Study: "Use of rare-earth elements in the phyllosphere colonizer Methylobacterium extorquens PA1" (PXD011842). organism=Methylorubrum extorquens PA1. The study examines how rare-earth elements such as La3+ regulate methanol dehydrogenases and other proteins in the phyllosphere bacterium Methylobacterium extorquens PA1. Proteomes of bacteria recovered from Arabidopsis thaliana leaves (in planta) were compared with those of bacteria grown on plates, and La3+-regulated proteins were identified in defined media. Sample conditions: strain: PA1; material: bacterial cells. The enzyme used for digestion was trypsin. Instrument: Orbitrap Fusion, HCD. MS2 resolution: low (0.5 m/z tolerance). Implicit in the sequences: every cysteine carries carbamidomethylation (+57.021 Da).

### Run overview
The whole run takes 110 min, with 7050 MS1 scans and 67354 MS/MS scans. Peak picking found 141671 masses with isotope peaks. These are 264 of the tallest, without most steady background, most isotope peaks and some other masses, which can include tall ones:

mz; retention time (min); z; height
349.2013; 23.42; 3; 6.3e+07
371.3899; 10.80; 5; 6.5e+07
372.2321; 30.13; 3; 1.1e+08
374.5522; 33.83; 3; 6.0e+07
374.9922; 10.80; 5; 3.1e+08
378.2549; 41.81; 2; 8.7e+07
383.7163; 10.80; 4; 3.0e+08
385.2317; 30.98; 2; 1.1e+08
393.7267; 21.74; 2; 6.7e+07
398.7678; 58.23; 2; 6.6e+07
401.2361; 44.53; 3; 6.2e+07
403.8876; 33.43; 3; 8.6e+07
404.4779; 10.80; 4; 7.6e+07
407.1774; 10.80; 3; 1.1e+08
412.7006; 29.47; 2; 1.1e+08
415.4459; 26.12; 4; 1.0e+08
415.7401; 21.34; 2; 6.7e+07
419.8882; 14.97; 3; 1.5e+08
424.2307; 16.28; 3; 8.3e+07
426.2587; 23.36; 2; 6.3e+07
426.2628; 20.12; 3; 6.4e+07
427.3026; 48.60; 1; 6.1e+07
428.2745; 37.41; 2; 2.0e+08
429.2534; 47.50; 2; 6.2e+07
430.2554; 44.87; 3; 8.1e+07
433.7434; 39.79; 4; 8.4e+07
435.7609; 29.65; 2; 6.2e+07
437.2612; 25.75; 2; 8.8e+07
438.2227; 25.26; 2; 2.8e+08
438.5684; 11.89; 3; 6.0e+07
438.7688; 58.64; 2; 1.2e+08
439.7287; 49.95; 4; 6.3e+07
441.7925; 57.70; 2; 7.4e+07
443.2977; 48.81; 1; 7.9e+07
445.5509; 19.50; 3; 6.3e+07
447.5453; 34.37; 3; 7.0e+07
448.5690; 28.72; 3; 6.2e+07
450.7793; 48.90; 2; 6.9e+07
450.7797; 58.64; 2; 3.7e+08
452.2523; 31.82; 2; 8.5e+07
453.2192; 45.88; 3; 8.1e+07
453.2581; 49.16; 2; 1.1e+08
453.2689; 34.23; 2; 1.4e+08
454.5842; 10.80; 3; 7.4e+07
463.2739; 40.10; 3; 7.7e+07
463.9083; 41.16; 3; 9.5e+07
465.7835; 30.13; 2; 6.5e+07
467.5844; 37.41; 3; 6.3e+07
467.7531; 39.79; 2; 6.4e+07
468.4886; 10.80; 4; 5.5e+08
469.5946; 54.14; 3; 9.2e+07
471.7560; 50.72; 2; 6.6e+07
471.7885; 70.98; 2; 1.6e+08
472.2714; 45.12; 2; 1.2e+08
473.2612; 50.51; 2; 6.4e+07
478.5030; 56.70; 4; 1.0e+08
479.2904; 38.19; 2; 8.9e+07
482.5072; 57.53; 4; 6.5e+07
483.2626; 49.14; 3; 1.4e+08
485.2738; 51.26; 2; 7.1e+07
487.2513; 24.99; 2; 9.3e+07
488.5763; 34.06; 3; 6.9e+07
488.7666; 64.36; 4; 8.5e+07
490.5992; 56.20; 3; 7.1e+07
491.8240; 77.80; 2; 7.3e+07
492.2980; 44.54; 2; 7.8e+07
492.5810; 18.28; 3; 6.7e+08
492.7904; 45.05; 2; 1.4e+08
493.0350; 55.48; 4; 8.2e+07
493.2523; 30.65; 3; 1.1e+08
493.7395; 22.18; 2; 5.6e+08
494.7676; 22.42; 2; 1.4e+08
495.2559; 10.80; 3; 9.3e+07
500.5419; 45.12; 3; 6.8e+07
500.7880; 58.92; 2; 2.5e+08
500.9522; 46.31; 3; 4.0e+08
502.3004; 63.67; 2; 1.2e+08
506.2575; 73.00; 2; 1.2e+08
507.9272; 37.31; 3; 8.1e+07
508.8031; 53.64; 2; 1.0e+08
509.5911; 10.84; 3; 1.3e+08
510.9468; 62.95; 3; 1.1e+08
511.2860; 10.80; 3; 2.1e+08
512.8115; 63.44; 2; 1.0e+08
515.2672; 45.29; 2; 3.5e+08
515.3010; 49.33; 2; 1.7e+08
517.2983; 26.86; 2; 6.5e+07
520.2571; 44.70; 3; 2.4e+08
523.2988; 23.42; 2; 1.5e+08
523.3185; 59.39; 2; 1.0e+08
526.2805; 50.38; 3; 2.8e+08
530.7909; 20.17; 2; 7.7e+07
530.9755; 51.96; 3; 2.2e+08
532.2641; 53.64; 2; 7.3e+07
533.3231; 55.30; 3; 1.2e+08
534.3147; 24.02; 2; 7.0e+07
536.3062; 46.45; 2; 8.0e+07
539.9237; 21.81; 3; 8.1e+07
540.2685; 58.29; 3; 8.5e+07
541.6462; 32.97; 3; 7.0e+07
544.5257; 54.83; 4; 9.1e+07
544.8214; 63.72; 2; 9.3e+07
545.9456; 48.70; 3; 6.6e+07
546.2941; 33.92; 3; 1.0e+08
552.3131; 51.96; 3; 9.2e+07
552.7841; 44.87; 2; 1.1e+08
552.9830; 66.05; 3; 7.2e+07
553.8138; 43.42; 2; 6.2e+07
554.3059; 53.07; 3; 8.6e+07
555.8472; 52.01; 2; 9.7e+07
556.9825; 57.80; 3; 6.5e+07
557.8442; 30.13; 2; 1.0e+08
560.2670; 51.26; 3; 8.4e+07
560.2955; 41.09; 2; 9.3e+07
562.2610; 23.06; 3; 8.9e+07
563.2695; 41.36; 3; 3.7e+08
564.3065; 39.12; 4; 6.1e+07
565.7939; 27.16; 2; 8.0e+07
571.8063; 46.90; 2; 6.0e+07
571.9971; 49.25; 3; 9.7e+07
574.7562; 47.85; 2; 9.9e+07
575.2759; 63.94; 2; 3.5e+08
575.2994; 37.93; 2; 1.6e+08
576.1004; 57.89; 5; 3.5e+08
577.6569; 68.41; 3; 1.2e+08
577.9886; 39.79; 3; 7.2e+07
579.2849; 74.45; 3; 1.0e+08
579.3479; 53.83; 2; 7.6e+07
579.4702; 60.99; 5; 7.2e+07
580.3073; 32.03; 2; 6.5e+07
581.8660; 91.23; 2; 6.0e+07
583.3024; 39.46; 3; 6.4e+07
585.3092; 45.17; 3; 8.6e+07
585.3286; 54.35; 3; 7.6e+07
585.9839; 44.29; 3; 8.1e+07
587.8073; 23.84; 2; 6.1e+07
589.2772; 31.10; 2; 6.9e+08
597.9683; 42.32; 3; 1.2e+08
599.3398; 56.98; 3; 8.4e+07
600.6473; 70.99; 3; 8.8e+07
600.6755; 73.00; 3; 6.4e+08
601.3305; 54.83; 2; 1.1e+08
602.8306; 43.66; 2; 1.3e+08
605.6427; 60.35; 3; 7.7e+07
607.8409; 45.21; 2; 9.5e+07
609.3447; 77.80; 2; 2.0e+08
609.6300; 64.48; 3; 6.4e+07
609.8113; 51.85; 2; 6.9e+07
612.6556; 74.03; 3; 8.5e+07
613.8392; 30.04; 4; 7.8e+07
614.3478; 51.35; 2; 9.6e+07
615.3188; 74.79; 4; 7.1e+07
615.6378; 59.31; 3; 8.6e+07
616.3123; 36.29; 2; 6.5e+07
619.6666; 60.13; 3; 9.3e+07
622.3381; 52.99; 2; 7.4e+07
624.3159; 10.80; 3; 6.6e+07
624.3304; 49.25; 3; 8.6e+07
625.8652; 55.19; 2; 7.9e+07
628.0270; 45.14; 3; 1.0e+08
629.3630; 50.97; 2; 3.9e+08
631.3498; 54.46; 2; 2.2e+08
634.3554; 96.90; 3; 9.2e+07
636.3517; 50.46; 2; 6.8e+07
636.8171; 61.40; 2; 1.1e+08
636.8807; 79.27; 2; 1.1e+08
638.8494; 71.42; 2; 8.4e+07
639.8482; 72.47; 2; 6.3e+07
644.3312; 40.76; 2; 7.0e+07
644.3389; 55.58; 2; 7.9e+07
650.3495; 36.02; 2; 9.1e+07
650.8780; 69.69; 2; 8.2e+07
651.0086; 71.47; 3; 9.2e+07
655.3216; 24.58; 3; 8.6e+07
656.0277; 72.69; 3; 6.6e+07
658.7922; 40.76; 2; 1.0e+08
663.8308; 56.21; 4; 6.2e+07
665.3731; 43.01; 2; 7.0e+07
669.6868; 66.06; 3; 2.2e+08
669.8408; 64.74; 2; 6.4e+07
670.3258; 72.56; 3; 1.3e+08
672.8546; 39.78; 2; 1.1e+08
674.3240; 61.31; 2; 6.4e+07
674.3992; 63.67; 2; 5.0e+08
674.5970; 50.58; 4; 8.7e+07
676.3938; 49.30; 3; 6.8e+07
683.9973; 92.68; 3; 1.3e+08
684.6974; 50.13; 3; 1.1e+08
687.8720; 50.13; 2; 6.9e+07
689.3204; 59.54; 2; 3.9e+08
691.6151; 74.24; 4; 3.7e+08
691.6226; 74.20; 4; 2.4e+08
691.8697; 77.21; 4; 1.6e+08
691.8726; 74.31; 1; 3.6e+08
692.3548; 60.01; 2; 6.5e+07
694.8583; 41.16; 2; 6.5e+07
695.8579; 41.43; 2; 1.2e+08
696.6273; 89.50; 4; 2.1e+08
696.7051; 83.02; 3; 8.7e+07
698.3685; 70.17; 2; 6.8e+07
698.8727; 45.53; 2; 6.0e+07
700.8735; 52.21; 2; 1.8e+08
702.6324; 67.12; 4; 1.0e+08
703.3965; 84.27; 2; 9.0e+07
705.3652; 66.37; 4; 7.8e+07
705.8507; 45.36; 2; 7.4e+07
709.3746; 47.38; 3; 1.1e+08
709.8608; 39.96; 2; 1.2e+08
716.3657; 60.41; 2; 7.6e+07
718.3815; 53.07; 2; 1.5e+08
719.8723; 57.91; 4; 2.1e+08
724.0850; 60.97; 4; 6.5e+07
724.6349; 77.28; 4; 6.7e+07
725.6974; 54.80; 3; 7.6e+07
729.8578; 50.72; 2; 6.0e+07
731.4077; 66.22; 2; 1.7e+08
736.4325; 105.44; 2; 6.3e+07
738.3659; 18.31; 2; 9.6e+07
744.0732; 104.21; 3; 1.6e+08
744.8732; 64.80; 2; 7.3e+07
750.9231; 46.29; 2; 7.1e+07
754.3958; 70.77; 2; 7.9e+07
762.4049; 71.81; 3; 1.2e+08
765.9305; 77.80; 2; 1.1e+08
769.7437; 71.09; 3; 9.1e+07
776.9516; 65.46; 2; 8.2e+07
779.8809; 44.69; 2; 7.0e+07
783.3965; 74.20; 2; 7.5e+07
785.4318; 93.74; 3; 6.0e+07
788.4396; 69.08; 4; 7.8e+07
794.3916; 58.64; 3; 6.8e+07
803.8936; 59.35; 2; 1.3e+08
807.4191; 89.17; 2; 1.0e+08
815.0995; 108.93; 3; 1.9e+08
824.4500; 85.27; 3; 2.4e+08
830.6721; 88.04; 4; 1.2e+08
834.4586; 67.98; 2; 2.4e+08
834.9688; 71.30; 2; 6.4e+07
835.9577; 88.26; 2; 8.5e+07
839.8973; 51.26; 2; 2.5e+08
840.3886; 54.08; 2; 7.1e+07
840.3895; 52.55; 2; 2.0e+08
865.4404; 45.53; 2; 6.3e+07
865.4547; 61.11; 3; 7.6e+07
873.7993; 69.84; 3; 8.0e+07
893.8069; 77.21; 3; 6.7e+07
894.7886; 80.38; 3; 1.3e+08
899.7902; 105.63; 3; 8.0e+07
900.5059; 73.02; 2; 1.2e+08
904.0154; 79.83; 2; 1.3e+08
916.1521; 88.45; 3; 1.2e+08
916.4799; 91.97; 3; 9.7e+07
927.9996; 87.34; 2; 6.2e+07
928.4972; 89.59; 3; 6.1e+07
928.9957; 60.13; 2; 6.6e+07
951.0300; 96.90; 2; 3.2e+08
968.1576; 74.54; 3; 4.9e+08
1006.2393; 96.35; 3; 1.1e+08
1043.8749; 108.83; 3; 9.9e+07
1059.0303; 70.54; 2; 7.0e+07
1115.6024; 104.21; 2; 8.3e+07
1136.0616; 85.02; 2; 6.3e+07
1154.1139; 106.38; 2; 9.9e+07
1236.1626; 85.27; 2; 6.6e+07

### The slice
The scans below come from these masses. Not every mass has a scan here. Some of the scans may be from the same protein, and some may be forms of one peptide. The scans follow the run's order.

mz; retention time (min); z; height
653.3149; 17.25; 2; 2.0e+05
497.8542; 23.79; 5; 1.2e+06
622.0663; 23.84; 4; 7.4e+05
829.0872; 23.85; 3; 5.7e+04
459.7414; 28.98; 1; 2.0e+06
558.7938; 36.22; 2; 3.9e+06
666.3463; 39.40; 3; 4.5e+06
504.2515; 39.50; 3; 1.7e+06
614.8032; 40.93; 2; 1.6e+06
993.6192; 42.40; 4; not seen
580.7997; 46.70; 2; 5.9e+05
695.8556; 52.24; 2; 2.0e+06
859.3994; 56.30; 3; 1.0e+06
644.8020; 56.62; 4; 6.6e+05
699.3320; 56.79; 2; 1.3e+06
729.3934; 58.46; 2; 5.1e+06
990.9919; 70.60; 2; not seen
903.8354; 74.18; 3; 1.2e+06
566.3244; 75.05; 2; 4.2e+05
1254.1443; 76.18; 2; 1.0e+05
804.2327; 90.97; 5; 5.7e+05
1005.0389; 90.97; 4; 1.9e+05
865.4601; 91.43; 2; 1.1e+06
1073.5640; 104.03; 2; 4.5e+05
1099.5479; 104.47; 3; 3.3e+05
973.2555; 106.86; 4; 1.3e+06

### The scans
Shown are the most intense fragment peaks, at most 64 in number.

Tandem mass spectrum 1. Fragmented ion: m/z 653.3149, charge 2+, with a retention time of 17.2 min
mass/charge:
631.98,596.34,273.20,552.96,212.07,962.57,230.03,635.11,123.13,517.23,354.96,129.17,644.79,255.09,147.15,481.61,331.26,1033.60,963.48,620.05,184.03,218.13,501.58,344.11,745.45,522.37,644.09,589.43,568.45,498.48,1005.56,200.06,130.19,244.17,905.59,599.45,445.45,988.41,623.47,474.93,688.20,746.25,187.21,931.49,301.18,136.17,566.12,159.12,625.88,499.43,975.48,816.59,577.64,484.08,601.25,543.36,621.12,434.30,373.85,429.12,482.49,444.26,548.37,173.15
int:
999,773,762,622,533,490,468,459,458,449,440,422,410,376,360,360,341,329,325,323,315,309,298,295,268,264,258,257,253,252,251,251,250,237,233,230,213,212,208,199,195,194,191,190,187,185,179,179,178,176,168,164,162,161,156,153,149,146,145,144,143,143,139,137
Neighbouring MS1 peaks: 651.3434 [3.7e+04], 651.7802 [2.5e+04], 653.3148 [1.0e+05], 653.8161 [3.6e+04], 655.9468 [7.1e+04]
Sequence: [Carbamyl]-ASAAGCGNKDLAK
Assignment confidence: 85%
Could also be: nothing close
Protein: AprI/Inh family metalloprotease inhibitor (KEC54_20330, A0AAX3WCT0, Methylorubrum extorquens)
Marked peaks: 129.17 = y_1-H2O | 147.15 = y_1 | 184.03 = b_2-H2O | 218.13 = y_2 | 255.09 = b_3-H2O | 273.20 = b_3 | 331.26 = y_3 | 344.11 = b_4 | 517.23 = y_10++ | 552.96 = y_11++ | 596.34 = y_12++ | 644.79 = precursor-H2O++ | 745.45 = y_7 | 905.59 = y_8 | 962.57 = y_9 | 963.48 = y_9 isotope | 975.48 = b_10 | 1033.60 = y_10

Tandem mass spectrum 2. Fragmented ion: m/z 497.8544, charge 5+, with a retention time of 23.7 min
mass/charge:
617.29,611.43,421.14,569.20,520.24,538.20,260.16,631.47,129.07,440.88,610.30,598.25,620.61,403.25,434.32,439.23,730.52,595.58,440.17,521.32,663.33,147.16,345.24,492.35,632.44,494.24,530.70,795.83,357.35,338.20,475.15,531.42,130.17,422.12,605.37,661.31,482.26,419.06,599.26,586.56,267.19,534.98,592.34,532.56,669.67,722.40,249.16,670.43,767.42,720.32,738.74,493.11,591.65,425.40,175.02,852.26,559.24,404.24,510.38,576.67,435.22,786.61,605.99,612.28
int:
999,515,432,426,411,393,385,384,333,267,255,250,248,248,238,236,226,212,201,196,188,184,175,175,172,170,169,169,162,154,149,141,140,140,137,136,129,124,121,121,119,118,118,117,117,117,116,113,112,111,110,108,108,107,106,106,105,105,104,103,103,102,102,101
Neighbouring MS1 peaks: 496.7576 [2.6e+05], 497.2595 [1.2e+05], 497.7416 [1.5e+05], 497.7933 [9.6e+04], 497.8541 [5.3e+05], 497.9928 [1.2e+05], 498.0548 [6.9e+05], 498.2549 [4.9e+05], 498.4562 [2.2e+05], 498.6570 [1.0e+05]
Sequence: EHATVVGSDGGHVGTVDHVGKGEIK
Assignment confidence: 99%
Could also be: nothing close
Protein: Uncharacterized protein (BK022_00485, A0A1S1PAS7, Methylorubrum extorquens)
Marked peaks: 129.07 = y_1-H2O | 147.16 = y_1 | 249.16 = b_2-H2O | 260.16 = y_2 | 267.19 = b_2 | 338.20 = b_3 | 421.14 = b_4-H2O | 422.12 = b_4-H2O isotope | 434.32 = y_8++ | 439.23 = b_4 | 520.24 = b_5-H2O | 538.20 = b_5 | 569.20 = y_17+++ | 617.29 = y_19+++ | 620.61 = y_12++ | 631.47 = y_6 | 632.44 = y_6 isotope | 730.52 = y_7 | 738.74 = y_14++

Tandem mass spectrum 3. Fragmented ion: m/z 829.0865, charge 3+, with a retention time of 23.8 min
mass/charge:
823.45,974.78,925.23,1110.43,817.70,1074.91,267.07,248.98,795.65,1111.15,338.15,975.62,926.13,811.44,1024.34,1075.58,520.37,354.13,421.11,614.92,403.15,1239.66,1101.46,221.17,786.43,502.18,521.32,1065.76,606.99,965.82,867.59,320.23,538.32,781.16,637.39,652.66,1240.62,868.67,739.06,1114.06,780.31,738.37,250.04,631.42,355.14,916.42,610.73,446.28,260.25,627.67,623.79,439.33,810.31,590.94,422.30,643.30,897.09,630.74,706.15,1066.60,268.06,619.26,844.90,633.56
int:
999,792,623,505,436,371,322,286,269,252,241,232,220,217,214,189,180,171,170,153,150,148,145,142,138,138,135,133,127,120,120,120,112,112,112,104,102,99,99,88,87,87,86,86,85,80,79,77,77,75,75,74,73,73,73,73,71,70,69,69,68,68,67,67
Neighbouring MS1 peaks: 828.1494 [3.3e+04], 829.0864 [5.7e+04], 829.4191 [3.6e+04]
The same neutral mass as scan 2, at another charge and at about the same time. Recurring here: that scan's b_2, b_3, b_4, b_5, y_2, y_6 and y_14++.
Sequence: EHATVVGSDGGHVGTVDHVGKGEIK
Assignment confidence: 99%
Could also be: nothing close
Protein: Uncharacterized protein (BK022_00485, A0A1S1PAS7, Methylorubrum extorquens)
Marked peaks: 260.25 = y_2 | 267.07 = b_2 | 320.23 = b_3-H2O | 338.15 = b_3 | 421.11 = b_4-H2O | 439.33 = b_4 | 446.28 = y_4 | 502.18 = b_16+++ | 520.37 = b_5-H2O | 538.32 = b_5 | 614.92 = b_13-H2O++ | 623.79 = b_13++ | 631.42 = y_6 | 637.39 = b_6 | 643.30 = b_14-H2O++ | 652.66 = b_14++ | 738.37 = y_14++ | 786.43 = y_24+++ or y_16-H2O++ | 795.65 = y_16++ | 823.45 = precursor-H2O+++ | 867.59 = y_8 | 925.23 = y_19++ | 974.78 = y_20++ | 1024.34 = y_21++ | 1065.76 = y_22-H2O++ | 1074.91 = y_22++ | 1110.43 = y_23++ | 1239.66 = y_12 | 1240.62 = y_12 isotope

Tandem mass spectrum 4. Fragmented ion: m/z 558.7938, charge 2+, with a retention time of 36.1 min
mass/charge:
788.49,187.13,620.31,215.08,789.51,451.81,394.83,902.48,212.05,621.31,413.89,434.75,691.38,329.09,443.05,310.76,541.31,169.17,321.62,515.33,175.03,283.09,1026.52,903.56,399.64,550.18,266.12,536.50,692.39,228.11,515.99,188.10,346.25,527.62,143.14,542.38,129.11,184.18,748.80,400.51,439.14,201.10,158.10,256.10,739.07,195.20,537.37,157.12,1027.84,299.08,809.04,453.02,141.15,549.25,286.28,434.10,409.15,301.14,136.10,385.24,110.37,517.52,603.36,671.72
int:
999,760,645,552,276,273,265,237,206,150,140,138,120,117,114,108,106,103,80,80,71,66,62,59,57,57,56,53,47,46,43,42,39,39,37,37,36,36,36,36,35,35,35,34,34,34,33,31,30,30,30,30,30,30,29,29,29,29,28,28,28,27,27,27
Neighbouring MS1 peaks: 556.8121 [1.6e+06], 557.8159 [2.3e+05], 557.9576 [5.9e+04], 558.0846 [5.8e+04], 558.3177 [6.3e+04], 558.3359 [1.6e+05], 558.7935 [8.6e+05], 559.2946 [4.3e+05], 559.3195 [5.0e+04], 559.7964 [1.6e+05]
Sequence: TLNPAPNSFR
Assignment confidence: 99%
Could also be: nothing close
Protein: Tryptophan synthase beta chain (trpB, B7L1H4, Methylorubrum extorquens)
Marked peaks: 157.12 = y_1-H2O | 158.10 = y_1-NH3 | 175.03 = y_1 | 187.13 = a_2 | 215.08 = b_2 | 301.14 = a_3 | 310.76 = y_5++ | 329.09 = b_3 | 394.83 = y_7++ | 451.81 = y_8++ | 603.36 = y_5-NH3 | 620.31 = y_5 | 621.31 = y_5 isotope | 691.38 = y_6 | 692.39 = y_6 isotope | 788.49 = y_7 | 789.51 = y_7 isotope | 902.48 = y_8 | 903.56 = y_8 isotope

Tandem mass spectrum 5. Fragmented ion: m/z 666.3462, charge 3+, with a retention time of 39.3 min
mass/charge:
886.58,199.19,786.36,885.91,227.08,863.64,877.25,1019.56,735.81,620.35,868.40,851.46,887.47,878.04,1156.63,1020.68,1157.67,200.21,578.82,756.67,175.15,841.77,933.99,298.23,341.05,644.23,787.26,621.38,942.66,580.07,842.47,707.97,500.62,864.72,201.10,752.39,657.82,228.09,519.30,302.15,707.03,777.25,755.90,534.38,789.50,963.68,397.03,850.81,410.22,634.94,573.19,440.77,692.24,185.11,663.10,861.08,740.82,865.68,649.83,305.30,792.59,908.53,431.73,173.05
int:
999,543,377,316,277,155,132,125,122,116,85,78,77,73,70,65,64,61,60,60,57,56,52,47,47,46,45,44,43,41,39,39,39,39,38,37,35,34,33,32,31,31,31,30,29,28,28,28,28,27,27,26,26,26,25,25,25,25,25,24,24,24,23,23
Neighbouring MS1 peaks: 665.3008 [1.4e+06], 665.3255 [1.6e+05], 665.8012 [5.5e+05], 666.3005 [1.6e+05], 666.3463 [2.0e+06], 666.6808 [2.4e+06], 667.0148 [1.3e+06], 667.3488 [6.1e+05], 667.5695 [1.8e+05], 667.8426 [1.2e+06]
Sequence: IIAETGAGQHGVATATLCAR
Assignment confidence: 99%
Could also be: nothing close
Protein: Tryptophan synthase beta chain (trpB, B7L1H4, Methylorubrum extorquens)
Marked peaks: 175.15 = y_1 | 199.19 = a_2 | 227.08 = b_2 | 298.23 = b_3 | 519.30 = y_4 | 578.82 = y_11++ | 620.35 = y_5 | 621.38 = y_5 isotope | 707.03 = y_14++ | 735.81 = y_15++ | 786.36 = y_16++ | 863.64 = y_8 | 864.72 = y_8 isotope | 885.91 = y_18++ | 942.66 = y_19++ | 1019.56 = y_10 | 1020.68 = y_10 isotope | 1156.63 = y_11 | 1157.67 = y_11 isotope

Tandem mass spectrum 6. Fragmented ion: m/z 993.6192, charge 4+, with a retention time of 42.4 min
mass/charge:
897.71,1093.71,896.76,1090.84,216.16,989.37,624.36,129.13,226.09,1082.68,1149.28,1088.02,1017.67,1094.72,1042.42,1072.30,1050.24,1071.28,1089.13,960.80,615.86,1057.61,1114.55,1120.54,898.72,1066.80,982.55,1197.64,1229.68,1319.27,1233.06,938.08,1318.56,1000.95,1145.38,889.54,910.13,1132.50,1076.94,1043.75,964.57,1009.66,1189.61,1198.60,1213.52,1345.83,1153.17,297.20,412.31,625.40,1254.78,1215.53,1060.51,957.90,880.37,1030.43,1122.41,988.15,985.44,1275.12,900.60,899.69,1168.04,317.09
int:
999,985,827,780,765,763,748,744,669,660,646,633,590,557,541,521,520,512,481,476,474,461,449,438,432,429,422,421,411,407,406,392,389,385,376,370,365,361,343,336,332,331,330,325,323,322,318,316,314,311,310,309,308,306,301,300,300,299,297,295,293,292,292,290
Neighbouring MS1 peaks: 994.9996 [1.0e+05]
Sequence: none found

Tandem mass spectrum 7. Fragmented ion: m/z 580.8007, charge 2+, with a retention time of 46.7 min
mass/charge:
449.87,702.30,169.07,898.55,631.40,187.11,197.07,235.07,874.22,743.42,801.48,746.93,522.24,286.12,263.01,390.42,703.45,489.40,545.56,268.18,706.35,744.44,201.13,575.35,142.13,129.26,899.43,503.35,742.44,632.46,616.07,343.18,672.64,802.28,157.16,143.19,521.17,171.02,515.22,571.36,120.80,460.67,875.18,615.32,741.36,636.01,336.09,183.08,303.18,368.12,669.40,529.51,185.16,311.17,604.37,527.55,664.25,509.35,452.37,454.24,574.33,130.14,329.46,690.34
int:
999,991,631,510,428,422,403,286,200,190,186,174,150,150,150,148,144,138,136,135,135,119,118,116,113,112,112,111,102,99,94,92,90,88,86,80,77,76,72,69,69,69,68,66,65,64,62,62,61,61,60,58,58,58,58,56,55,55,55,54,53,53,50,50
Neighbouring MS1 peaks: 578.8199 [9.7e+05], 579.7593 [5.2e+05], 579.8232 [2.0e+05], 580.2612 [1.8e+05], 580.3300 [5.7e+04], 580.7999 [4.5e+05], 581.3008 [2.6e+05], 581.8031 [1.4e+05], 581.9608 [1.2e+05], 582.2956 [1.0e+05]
Sequence: MMPVAGALSQR
Assignment confidence: 99%
Could also be: nothing close
Protein: NUDIX hydrolase (KEC54_13370, A0AAX3WQV2, Methylorubrum extorquens)
Marked peaks: 157.16 = y_1-H2O | 235.07 = a_2 | 263.01 = b_2 | 286.12 = y_2-NH3 | 303.18 = y_2 | 390.42 = y_3 | 449.87 = y_9++ | 503.35 = y_4 | 574.33 = y_5 | 631.40 = y_6 | 632.46 = y_6 isotope | 702.30 = y_7 | 703.45 = y_7 isotope | 801.48 = y_8 | 898.55 = y_9 | 899.43 = y_9 isotope

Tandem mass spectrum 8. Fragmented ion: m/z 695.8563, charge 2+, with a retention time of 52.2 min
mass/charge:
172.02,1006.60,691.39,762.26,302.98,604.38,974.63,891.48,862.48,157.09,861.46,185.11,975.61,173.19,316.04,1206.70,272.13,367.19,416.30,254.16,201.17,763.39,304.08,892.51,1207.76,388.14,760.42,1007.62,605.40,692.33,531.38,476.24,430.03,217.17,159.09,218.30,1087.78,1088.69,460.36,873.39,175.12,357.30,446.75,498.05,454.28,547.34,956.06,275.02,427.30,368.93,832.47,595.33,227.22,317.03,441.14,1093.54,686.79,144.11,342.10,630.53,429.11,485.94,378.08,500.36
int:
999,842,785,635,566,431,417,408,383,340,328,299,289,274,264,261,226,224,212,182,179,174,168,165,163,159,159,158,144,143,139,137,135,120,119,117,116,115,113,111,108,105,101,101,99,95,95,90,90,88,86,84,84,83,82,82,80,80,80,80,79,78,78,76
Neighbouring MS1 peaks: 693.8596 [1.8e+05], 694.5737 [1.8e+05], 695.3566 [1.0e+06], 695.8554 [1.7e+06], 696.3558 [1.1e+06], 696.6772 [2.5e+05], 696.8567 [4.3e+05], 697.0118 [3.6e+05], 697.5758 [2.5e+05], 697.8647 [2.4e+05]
Sequence: IASLDEASGAVAMR
Assignment confidence: 99%
Could also be: nothing close
Protein: Uncharacterized protein (BK022_11205, A0A1S1P7I8, Methylorubrum extorquens)
Marked peaks: 157.09 = a_2 | 175.12 = y_1 | 185.11 = b_2 | 254.16 = b_3-H2O | 272.13 = b_3 | 357.30 = a_4 | 367.19 = b_4-H2O | 476.24 = y_4 | 500.36 = b_5 | 547.34 = y_5 | 604.38 = y_6 | 605.40 = y_6 isotope | 630.53 = y_13-H2O++ | 686.79 = precursor-H2O++ | 691.39 = y_7 | 692.33 = y_7 isotope | 762.26 = y_8 | 763.39 = y_8 isotope | 873.39 = y_9-H2O | 891.48 = y_9 | 892.51 = y_9 isotope | 1006.60 = y_10 | 1007.62 = y_10 isotope | 1206.70 = y_12 | 1207.76 = y_12 isotope

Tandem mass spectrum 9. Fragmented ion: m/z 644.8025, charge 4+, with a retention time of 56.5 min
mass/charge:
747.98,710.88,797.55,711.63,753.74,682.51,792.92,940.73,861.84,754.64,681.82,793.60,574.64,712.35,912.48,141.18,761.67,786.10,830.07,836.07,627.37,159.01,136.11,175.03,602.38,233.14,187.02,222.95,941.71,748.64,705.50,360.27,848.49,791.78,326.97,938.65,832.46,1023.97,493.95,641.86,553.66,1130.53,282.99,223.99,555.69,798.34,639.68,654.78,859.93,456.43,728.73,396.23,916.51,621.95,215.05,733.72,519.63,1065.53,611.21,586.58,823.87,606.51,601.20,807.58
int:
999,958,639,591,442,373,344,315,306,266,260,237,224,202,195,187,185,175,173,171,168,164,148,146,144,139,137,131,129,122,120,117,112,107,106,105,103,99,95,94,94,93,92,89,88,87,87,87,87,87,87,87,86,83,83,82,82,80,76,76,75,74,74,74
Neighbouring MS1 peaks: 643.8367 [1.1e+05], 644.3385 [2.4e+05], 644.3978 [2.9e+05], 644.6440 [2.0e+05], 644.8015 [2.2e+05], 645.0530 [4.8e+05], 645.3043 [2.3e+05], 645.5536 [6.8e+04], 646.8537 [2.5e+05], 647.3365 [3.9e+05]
Sequence: ADMESYGTHYIGRPSPLYYAER
Assignment confidence: 99%
Could also be: nothing close
Protein: a variant or close relative of Tryptophan synthase beta chain (trpB, B7L1H4, Methylorubrum extorquens)
Marked peaks: 136.11 = immonium Y | 159.01 = a_2 | 175.03 = y_1 | 187.02 = b_2 | 456.43 = y_7++ | 681.82 = y_17+++ | 710.88 = y_18+++ | 711.63 = y_12++ | 753.74 = y_19+++ | 792.92 = y_13++ | 797.55 = y_20+++ | 861.84 = y_14++ | 938.65 = b_17++ | 940.73 = y_16++ | 1065.53 = y_18++ | 1130.53 = y_19++

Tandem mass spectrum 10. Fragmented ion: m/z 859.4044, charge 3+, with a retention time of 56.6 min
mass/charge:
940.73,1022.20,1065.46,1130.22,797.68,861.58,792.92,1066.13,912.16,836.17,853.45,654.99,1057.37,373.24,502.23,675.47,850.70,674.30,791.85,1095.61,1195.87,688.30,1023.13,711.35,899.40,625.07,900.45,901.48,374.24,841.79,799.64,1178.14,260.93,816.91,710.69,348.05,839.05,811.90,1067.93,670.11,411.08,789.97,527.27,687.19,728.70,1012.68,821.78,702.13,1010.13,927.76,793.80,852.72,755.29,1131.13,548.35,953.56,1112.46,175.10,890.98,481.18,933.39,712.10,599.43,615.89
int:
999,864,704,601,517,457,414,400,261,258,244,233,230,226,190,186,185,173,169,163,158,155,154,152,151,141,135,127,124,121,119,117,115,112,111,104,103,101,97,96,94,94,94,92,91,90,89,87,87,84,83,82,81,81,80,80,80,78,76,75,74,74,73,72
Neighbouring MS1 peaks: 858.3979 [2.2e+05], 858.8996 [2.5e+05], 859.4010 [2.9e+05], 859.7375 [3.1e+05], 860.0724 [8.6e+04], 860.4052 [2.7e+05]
The same neutral mass as scan 9, at another charge and at about the same time. The peaks in common include scan 9's y_1, y_12++, y_13++, y_14++, y_16++, y_18++, y_19++ and y_20+++.
Sequence: ADMESYGTHYIGRPSPLYYAER
Assignment confidence: 99%
Could also be: nothing close
Protein: a variant or close relative of Tryptophan synthase beta chain (trpB, B7L1H4, Methylorubrum extorquens)
Marked peaks: 175.10 = y_1 | 548.35 = y_9++ | 654.99 = y_11++ | 711.35 = y_12++ | 789.97 = b_14++ | 792.92 = y_13++ | 797.68 = y_20+++ | 861.58 = y_14++ | 912.16 = y_15++ | 940.73 = y_16++ | 1022.20 = y_17++ | 1065.46 = y_18++ | 1095.61 = y_9 | 1130.22 = y_19++ | 1195.87 = y_20++

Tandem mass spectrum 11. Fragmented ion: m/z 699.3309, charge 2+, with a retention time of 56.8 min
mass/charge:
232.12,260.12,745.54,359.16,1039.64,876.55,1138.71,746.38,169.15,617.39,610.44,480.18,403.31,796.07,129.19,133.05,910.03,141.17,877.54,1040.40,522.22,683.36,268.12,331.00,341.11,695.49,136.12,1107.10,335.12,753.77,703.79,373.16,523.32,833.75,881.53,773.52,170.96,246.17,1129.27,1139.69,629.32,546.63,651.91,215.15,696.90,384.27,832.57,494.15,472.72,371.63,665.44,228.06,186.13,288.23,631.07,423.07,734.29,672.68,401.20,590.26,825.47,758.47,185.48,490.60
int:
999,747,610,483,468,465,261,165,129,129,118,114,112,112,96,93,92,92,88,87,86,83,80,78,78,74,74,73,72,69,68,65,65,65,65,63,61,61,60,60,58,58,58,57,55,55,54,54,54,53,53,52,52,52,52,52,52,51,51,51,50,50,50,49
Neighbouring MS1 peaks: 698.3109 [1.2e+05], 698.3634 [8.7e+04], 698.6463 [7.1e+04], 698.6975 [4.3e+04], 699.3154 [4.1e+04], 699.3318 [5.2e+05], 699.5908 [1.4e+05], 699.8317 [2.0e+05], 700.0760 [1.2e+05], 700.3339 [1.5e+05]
Sequence: CVVYMGAVDVER
Assignment confidence: 99%
Could also be: nothing close
Protein: Tryptophan synthase beta chain (trpB, B7L1H4, Methylorubrum extorquens)
Marked peaks: 133.05 = a_1 | 136.12 = immonium Y | 232.12 = a_2 | 260.12 = b_2 | 341.11 = b_3-H2O | 359.16 = b_3 | 403.31 = y_3 | 522.22 = b_4 | 610.44 = y_11-H2O++ | 617.39 = y_5 | 745.54 = y_7 | 746.38 = y_7 isotope | 876.55 = y_8 | 877.54 = y_8 isotope | 1039.64 = y_9 | 1138.71 = y_10 | 1139.69 = y_10 isotope

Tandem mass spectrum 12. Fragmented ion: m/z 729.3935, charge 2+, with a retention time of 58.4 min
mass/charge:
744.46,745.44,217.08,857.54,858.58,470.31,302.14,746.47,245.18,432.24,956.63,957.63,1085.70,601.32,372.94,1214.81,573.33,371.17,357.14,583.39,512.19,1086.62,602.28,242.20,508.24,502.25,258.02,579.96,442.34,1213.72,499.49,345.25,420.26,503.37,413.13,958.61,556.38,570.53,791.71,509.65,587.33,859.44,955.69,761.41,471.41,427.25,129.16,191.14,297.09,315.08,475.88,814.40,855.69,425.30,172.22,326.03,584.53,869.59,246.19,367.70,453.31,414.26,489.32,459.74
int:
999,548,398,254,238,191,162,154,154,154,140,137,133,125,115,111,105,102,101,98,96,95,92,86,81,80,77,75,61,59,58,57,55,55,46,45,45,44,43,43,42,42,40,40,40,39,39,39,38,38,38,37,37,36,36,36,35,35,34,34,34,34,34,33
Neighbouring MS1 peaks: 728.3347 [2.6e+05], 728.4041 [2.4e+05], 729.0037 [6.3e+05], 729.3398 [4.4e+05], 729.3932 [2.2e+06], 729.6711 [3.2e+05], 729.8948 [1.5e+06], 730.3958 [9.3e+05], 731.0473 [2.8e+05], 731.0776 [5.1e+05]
Sequence: MLGAEVIPVQSGTR
Assignment confidence: 99%
Could also be: nothing close
Protein: Tryptophan synthase beta chain (trpB, B7L1H4, Methylorubrum extorquens)
Marked peaks: 217.08 = a_2 | 245.18 = b_2 | 302.14 = b_3 | 345.25 = a_4 | 372.94 = y_7++ | 420.26 = y_4 | 502.25 = b_5 | 573.33 = a_6 | 583.39 = b_6-H2O | 584.53 = b_6-H2O isotope | 601.32 = b_6 | 744.46 = y_7 | 745.44 = y_7 isotope | 857.54 = y_8 | 956.63 = y_9 | 1085.70 = y_10 | 1086.62 = y_10 isotope | 1213.72 = y_12

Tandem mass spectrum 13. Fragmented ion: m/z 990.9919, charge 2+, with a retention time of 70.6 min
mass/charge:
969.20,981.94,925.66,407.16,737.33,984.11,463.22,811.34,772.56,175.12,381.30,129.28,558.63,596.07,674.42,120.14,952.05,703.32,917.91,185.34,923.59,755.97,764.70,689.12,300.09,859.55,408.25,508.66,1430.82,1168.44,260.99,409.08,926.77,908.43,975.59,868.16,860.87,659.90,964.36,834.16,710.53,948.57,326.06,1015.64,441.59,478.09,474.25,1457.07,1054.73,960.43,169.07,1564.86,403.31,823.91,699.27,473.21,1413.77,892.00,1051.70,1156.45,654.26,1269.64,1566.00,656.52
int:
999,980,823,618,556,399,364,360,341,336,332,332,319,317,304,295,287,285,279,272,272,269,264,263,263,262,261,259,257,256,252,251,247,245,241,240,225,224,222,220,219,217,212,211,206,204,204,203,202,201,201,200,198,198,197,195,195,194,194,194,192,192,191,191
Sequence: no peptide assigned

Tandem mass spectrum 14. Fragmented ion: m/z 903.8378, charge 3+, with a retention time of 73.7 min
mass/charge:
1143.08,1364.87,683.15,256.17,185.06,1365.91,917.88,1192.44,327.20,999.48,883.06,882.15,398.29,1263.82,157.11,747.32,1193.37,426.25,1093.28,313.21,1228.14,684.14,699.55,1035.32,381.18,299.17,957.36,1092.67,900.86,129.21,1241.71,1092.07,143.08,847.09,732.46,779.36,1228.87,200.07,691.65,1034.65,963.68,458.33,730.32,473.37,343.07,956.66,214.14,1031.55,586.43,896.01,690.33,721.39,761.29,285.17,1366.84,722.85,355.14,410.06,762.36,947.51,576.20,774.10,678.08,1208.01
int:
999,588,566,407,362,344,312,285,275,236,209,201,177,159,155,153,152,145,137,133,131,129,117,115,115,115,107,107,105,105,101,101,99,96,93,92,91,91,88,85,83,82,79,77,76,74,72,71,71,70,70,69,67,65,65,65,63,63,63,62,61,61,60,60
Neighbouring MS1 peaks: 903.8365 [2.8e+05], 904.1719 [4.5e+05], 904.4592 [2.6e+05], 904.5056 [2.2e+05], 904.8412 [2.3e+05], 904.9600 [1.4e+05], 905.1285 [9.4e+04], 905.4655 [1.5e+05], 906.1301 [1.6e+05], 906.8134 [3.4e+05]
Sequence: LAAAVTDAYAAQAKPPLTQELIAQVR
Assignment confidence: 99%
Could also be: nothing close
Protein: Uncharacterized protein (BK022_11205, A0A1S1P7I8, Methylorubrum extorquens)
Marked peaks: 157.11 = a_2 or y_1-H2O | 185.06 = b_2 | 256.17 = b_3 | 299.17 = a_4 | 327.20 = b_4 | 398.29 = a_5 | 426.25 = b_5 | 473.37 = y_4 | 586.43 = y_5 | 683.15 = y_12++ | 690.33 = y_19+++ | 699.55 = y_6 | 747.32 = y_13++ | 882.15 = y_16++ | 917.88 = y_17++ | 947.51 = b_10 | 956.66 = y_8 | 999.48 = y_18++ | 1034.65 = y_19++ | 1092.07 = y_20++ | 1143.08 = y_21++ | 1192.44 = y_22++ | 1228.14 = y_23++ | 1364.87 = y_12 | 1365.91 = y_12 isotope

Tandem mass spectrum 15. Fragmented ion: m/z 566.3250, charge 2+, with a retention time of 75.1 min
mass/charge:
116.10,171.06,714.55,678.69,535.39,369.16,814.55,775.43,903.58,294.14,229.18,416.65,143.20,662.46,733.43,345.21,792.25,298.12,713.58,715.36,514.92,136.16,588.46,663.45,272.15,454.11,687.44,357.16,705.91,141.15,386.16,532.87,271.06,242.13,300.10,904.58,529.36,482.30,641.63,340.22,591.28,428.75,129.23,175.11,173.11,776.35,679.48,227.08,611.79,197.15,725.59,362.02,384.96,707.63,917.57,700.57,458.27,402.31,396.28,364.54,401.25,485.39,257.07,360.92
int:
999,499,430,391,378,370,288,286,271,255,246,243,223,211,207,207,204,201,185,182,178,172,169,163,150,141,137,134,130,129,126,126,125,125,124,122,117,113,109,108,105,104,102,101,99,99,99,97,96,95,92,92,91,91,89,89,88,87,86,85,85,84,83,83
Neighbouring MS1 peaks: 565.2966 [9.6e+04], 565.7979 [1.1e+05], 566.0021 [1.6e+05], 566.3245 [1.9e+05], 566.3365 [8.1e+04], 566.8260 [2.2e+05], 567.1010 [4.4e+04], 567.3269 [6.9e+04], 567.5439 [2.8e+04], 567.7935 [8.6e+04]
Sequence: no reliable match

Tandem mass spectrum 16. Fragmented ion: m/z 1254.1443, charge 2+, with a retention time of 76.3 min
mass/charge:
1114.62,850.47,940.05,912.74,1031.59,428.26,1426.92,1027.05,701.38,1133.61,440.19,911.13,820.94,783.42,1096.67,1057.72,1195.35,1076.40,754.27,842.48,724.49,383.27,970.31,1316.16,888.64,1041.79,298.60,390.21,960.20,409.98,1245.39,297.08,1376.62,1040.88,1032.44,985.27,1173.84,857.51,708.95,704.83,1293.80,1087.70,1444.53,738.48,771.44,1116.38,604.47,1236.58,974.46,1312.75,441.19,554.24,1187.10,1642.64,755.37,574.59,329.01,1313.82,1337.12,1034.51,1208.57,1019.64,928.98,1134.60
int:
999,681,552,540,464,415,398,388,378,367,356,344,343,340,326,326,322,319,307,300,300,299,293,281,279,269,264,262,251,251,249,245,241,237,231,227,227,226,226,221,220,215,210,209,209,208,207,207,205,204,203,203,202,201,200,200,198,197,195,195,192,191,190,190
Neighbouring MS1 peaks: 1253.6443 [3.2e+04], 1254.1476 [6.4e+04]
Sequence: AGNPDVQANVDIVVGPGTEVIAGEGK at M+1
Assignment confidence: 65%
Could also be: nothing close
Protein: Urease subunit alpha (ureC, A0AAX3W9K3, Methylorubrum extorquens), if the peptide is right
Marked peaks: 390.21 = y_4 | 554.24 = b_6 | 820.94 = y_17++ | 850.47 = b_9-NH3 | 1027.05 = y_21++ | 1057.72 = y_11 | 1114.62 = y_12 | 1293.80 = b_13 | 1312.75 = y_14 | 1313.82 = y_14 isotope

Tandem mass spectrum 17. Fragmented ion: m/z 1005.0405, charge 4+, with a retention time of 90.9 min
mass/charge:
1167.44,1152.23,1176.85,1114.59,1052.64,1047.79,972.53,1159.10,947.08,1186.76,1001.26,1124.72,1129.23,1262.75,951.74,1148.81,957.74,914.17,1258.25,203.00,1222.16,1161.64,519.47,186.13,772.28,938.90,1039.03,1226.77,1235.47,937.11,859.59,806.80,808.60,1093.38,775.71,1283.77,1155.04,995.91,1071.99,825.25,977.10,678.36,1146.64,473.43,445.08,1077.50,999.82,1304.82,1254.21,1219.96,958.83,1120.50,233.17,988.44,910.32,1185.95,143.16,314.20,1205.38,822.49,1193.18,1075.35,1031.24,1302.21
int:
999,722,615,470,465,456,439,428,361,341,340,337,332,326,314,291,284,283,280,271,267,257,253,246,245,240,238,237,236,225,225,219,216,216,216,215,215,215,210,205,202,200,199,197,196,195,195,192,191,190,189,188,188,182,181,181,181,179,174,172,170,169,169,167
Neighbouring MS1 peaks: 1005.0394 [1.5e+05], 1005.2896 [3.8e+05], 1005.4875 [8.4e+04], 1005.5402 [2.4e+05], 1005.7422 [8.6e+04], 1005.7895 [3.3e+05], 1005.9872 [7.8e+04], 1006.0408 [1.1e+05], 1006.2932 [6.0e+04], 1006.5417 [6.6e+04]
Sequence: VMELAPTKPAEHLMVLNLSGRGDKDIPQVAQIFGQTL
Assignment confidence: 90%
Could also be: nothing close
Protein: Tryptophan synthase beta chain (trpB, B7L1H4, Methylorubrum extorquens)
Marked peaks: 203.00 = a_2 | 233.17 = y_2 | 473.43 = b_4 | 678.36 = y_6 | 1047.79 = b_29+++ | 1071.99 = y_20++ | 1129.23 = y_21++ | 1159.10 = y_32+++ | 1167.44 = b_11 | 1185.95 = y_22++ | 1219.96 = b_34+++ or y_34+++ | 1235.47 = y_23++ | 1262.75 = b_35+++ | 1304.82 = b_12

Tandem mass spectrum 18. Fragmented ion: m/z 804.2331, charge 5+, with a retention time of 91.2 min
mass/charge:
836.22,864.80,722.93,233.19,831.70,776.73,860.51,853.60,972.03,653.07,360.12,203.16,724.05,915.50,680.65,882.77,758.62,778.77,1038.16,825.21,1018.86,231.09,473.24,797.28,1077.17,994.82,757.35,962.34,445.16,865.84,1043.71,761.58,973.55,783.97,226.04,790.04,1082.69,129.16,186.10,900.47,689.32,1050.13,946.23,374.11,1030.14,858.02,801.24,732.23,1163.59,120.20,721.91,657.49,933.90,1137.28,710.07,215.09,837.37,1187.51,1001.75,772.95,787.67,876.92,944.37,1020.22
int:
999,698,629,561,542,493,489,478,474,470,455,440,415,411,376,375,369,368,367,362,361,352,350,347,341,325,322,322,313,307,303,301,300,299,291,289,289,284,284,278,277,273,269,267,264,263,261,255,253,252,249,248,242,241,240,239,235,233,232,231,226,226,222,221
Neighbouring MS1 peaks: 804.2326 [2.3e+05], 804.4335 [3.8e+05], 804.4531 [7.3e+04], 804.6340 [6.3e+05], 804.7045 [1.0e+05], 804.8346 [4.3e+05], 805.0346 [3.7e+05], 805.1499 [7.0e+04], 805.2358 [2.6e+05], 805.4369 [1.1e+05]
Sequence: VMELAPTKPAEHLMVLNLSGRGDKDIPQVAQIFGQTL
Assignment confidence: 90%
Could also be: nothing close
Protein: Tryptophan synthase beta chain (trpB, B7L1H4, Methylorubrum extorquens)
Marked peaks: 120.20 = immonium F | 203.16 = a_2 | 215.09 = y_2-H2O | 231.09 = b_2 | 233.19 = y_2 | 360.12 = b_3 | 473.24 = b_4 | 653.07 = b_12++ | 972.03 = y_18++ | 994.82 = b_18++ | 1038.16 = b_19++ | 1050.13 = y_29+++

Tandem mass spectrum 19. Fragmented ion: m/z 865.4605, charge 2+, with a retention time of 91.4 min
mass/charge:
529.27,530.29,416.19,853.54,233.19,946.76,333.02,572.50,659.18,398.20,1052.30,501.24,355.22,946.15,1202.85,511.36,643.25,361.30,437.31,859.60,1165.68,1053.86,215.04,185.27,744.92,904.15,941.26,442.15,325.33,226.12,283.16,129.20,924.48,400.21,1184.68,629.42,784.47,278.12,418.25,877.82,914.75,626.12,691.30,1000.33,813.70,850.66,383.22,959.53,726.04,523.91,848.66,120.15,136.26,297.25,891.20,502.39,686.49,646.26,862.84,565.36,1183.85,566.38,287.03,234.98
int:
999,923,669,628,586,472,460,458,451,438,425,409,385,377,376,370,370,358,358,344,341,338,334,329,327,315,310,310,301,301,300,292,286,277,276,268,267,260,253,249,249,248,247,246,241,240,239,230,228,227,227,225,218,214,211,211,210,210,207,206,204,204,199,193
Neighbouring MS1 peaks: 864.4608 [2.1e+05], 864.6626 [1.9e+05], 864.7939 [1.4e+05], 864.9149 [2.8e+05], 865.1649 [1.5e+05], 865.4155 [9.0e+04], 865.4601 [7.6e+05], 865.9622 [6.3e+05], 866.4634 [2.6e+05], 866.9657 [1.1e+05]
Sequence: GDKDIPQVAQIFGQTL
Assignment confidence: 99%
Could also be: nothing close
Protein: Tryptophan synthase beta chain (trpB, B7L1H4, Methylorubrum extorquens)
Marked peaks: 120.15 = immonium F | 233.19 = y_2 | 283.16 = b_3-H2O | 361.30 = y_3 | 398.20 = b_4-H2O | 400.21 = y_4-H2O | 416.19 = b_4 | 418.25 = y_4 | 511.36 = b_5-H2O | 529.27 = b_5 | 565.36 = y_5 | 853.54 = b_8 | 924.48 = b_9 | 959.53 = y_9-NH3 | 1165.68 = b_11 | 1184.68 = y_11-NH3

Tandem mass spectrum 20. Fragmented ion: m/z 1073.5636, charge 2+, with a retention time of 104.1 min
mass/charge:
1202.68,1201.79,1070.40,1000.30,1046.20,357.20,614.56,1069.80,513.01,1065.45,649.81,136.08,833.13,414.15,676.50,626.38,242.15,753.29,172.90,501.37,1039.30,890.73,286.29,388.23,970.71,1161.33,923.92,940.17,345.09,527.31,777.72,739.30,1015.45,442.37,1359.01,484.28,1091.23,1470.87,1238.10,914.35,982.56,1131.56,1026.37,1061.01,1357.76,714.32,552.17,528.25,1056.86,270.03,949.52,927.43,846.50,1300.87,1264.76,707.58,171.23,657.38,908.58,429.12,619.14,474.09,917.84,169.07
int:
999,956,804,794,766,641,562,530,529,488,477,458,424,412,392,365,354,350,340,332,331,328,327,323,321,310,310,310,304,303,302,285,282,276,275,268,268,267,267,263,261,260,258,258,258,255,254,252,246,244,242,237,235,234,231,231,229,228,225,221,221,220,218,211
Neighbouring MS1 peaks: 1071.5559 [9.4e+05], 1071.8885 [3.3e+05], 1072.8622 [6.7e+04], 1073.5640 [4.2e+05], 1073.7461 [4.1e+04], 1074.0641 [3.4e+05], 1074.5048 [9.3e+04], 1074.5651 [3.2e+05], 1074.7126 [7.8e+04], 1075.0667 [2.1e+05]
Sequence: AGIDLGVYGVPETFIIGPDGR
Assignment confidence: 90%
Could also be: nothing close
Protein: Periplasmic protein thiol:disulfide oxidoreductase, cytochrome c-type biogenesis (ccmG, A0A2N9ARF2, Methylorubrum extorquens)
Marked peaks: 136.08 = immonium Y | 242.15 = b_3 | 357.20 = b_4 | 442.37 = a_5 | 484.28 = y_5-NH3 | 501.37 = y_5 | 527.31 = b_6 | 614.56 = y_6 | 626.38 = b_7 | 846.50 = b_9 | 927.43 = b_10-H2O | 1065.45 = precursor-NH3++ | 1201.79 = y_11 | 1300.87 = y_12 | 1357.76 = y_13

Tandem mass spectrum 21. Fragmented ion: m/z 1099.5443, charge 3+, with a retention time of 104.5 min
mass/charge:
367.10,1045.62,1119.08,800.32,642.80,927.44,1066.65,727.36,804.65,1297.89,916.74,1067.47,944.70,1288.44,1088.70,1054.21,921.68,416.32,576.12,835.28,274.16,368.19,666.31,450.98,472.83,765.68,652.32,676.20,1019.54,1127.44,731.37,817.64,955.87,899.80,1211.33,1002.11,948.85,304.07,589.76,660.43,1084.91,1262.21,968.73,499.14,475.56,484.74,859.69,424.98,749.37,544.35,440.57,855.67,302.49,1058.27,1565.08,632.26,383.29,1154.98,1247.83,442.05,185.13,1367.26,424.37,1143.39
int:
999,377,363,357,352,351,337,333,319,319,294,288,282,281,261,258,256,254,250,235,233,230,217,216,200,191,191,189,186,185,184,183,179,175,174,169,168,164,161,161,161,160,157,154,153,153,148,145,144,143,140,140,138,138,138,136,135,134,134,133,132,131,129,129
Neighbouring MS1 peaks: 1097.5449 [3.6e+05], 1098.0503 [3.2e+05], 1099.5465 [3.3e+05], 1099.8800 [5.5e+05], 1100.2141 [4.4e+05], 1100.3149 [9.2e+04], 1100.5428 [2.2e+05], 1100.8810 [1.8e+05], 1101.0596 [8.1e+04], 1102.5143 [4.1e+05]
Sequence: DGMGQSQATNAEGAVDTVITNAVVLDHWGIVK
Assignment confidence: 90%
Could also be: nothing close
Protein: Urease subunit alpha (ureC, A0AAX3W9K3, Methylorubrum extorquens)
Marked peaks: 304.07 = b_3 | 416.32 = y_4 | 576.12 = b_6 | 676.20 = y_12++ or a_7 | 817.64 = b_17++ | 1054.21 = y_20++ | 1066.65 = y_9 | 1067.47 = y_9 isotope | 1119.08 = y_21++ | 1211.33 = y_23++ | 1288.44 = y_25-H2O++ | 1565.08 = y_14

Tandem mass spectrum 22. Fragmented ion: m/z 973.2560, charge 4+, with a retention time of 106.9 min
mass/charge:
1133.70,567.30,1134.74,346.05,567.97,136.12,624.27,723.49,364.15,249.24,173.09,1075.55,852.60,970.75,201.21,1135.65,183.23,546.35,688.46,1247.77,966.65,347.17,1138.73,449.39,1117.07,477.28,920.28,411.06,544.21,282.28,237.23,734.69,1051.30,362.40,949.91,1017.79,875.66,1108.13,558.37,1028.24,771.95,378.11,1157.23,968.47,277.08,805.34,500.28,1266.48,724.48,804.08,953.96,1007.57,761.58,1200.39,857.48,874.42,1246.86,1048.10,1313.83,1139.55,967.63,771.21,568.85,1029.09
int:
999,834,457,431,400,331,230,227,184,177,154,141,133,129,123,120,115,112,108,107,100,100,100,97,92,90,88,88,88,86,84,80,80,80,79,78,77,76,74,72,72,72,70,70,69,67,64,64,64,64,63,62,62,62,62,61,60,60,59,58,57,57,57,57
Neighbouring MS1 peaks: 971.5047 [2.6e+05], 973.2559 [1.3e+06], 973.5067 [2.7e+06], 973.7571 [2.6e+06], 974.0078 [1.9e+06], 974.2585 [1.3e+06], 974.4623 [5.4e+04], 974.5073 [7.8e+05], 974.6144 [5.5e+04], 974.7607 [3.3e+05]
Sequence: VTYLSATDAETLEAFKLCSMLEGIIPALEPAHALSK
Assignment confidence: 90%
Could also be: nothing close
Protein: Tryptophan synthase beta chain (trpB, B7L1H4, Methylorubrum extorquens)
Marked peaks: 136.12 = immonium Y | 173.09 = a_2 | 183.23 = b_2-H2O | 201.21 = b_2 | 362.40 = y_7++ | 364.15 = b_3 | 449.39 = a_4 | 477.28 = b_4 | 546.35 = b_5-H2O | 567.30 = y_11++ | 624.27 = y_12++ | 723.49 = y_7 | 724.48 = y_7 isotope | 852.60 = y_8 | 1007.57 = b_18++ | 1051.30 = b_19++ | 1075.55 = y_20++ | 1133.70 = y_11 | 1134.74 = y_11 isotope | 1138.73 = y_32+++ | 1246.86 = y_12 | 1247.77 = b_12-H2O | 1266.48 = b_23++

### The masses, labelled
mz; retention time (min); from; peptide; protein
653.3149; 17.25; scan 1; [Carbamyl]-ASAAGCGNKDLAK; AprI/Inh family metalloprotease inhibitor (A0AAX3WCT0)
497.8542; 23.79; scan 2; EHATVVGSDGGHVGTVDHVGKGEIK; Uncharacterized protein (A0A1S1PAS7)
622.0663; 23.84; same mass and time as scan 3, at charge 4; EHATVVGSDGGHVGTVDHVGKGEIK; Uncharacterized protein (A0A1S1PAS7)
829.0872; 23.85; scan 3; EHATVVGSDGGHVGTVDHVGKGEIK; Uncharacterized protein (A0A1S1PAS7)
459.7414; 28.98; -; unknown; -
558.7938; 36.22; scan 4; TLNPAPNSFR; trpB
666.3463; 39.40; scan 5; IIAETGAGQHGVATATLCAR; trpB
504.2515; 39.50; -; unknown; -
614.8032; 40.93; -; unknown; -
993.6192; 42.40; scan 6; unknown; -
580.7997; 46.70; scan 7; MMPVAGALSQR; NUDIX hydrolase (A0AAX3WQV2)
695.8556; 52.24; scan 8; IASLDEASGAVAMR; Uncharacterized protein (A0A1S1P7I8)
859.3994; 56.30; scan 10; ADMESYGTHYIGRPSPLYYAER; a variant or close relative of trpB
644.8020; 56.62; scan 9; ADMESYGTHYIGRPSPLYYAER; a variant or close relative of trpB
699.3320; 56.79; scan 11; CVVYMGAVDVER; trpB
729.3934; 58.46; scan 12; MLGAEVIPVQSGTR; trpB
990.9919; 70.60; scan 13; unknown; -
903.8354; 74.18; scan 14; LAAAVTDAYAAQAKPPLTQELIAQVR; Uncharacterized protein (A0A1S1P7I8)
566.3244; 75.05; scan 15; unknown; -
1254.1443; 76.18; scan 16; AGNPDVQANVDIVVGPGTEVIAGEGK at M+1 (uncertain); ureC, if the peptide is right
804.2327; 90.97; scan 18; VMELAPTKPAEHLMVLNLSGRGDKDIPQVAQIFGQTL; trpB
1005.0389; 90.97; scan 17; VMELAPTKPAEHLMVLNLSGRGDKDIPQVAQIFGQTL; trpB
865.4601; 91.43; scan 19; GDKDIPQVAQIFGQTL; trpB
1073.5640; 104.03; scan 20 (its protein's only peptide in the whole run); AGIDLGVYGVPETFIIGPDGR; ccmG (rests on one peptide)
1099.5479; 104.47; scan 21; DGMGQSQATNAEGAVDTVITNAVVLDHWGIVK; ureC
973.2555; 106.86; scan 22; VTYLSATDAETLEAFKLCSMLEGIIPALEPAHALSK; trpB

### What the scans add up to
- Scans 4, 5, 9, 10, 11, 12, 17, 18, 19 and 22: 8 peptides of Tryptophan synthase beta chain (trpB, B7L1H4, Methylorubrum extorquens) or of its close relatives.
- Scans 8 and 14: 2 peptides of Uncharacterized protein (BK022_11205, A0A1S1P7I8, Methylorubrum extorquens). These scans cover residues 8-33 and 75-88 of its 103 residues.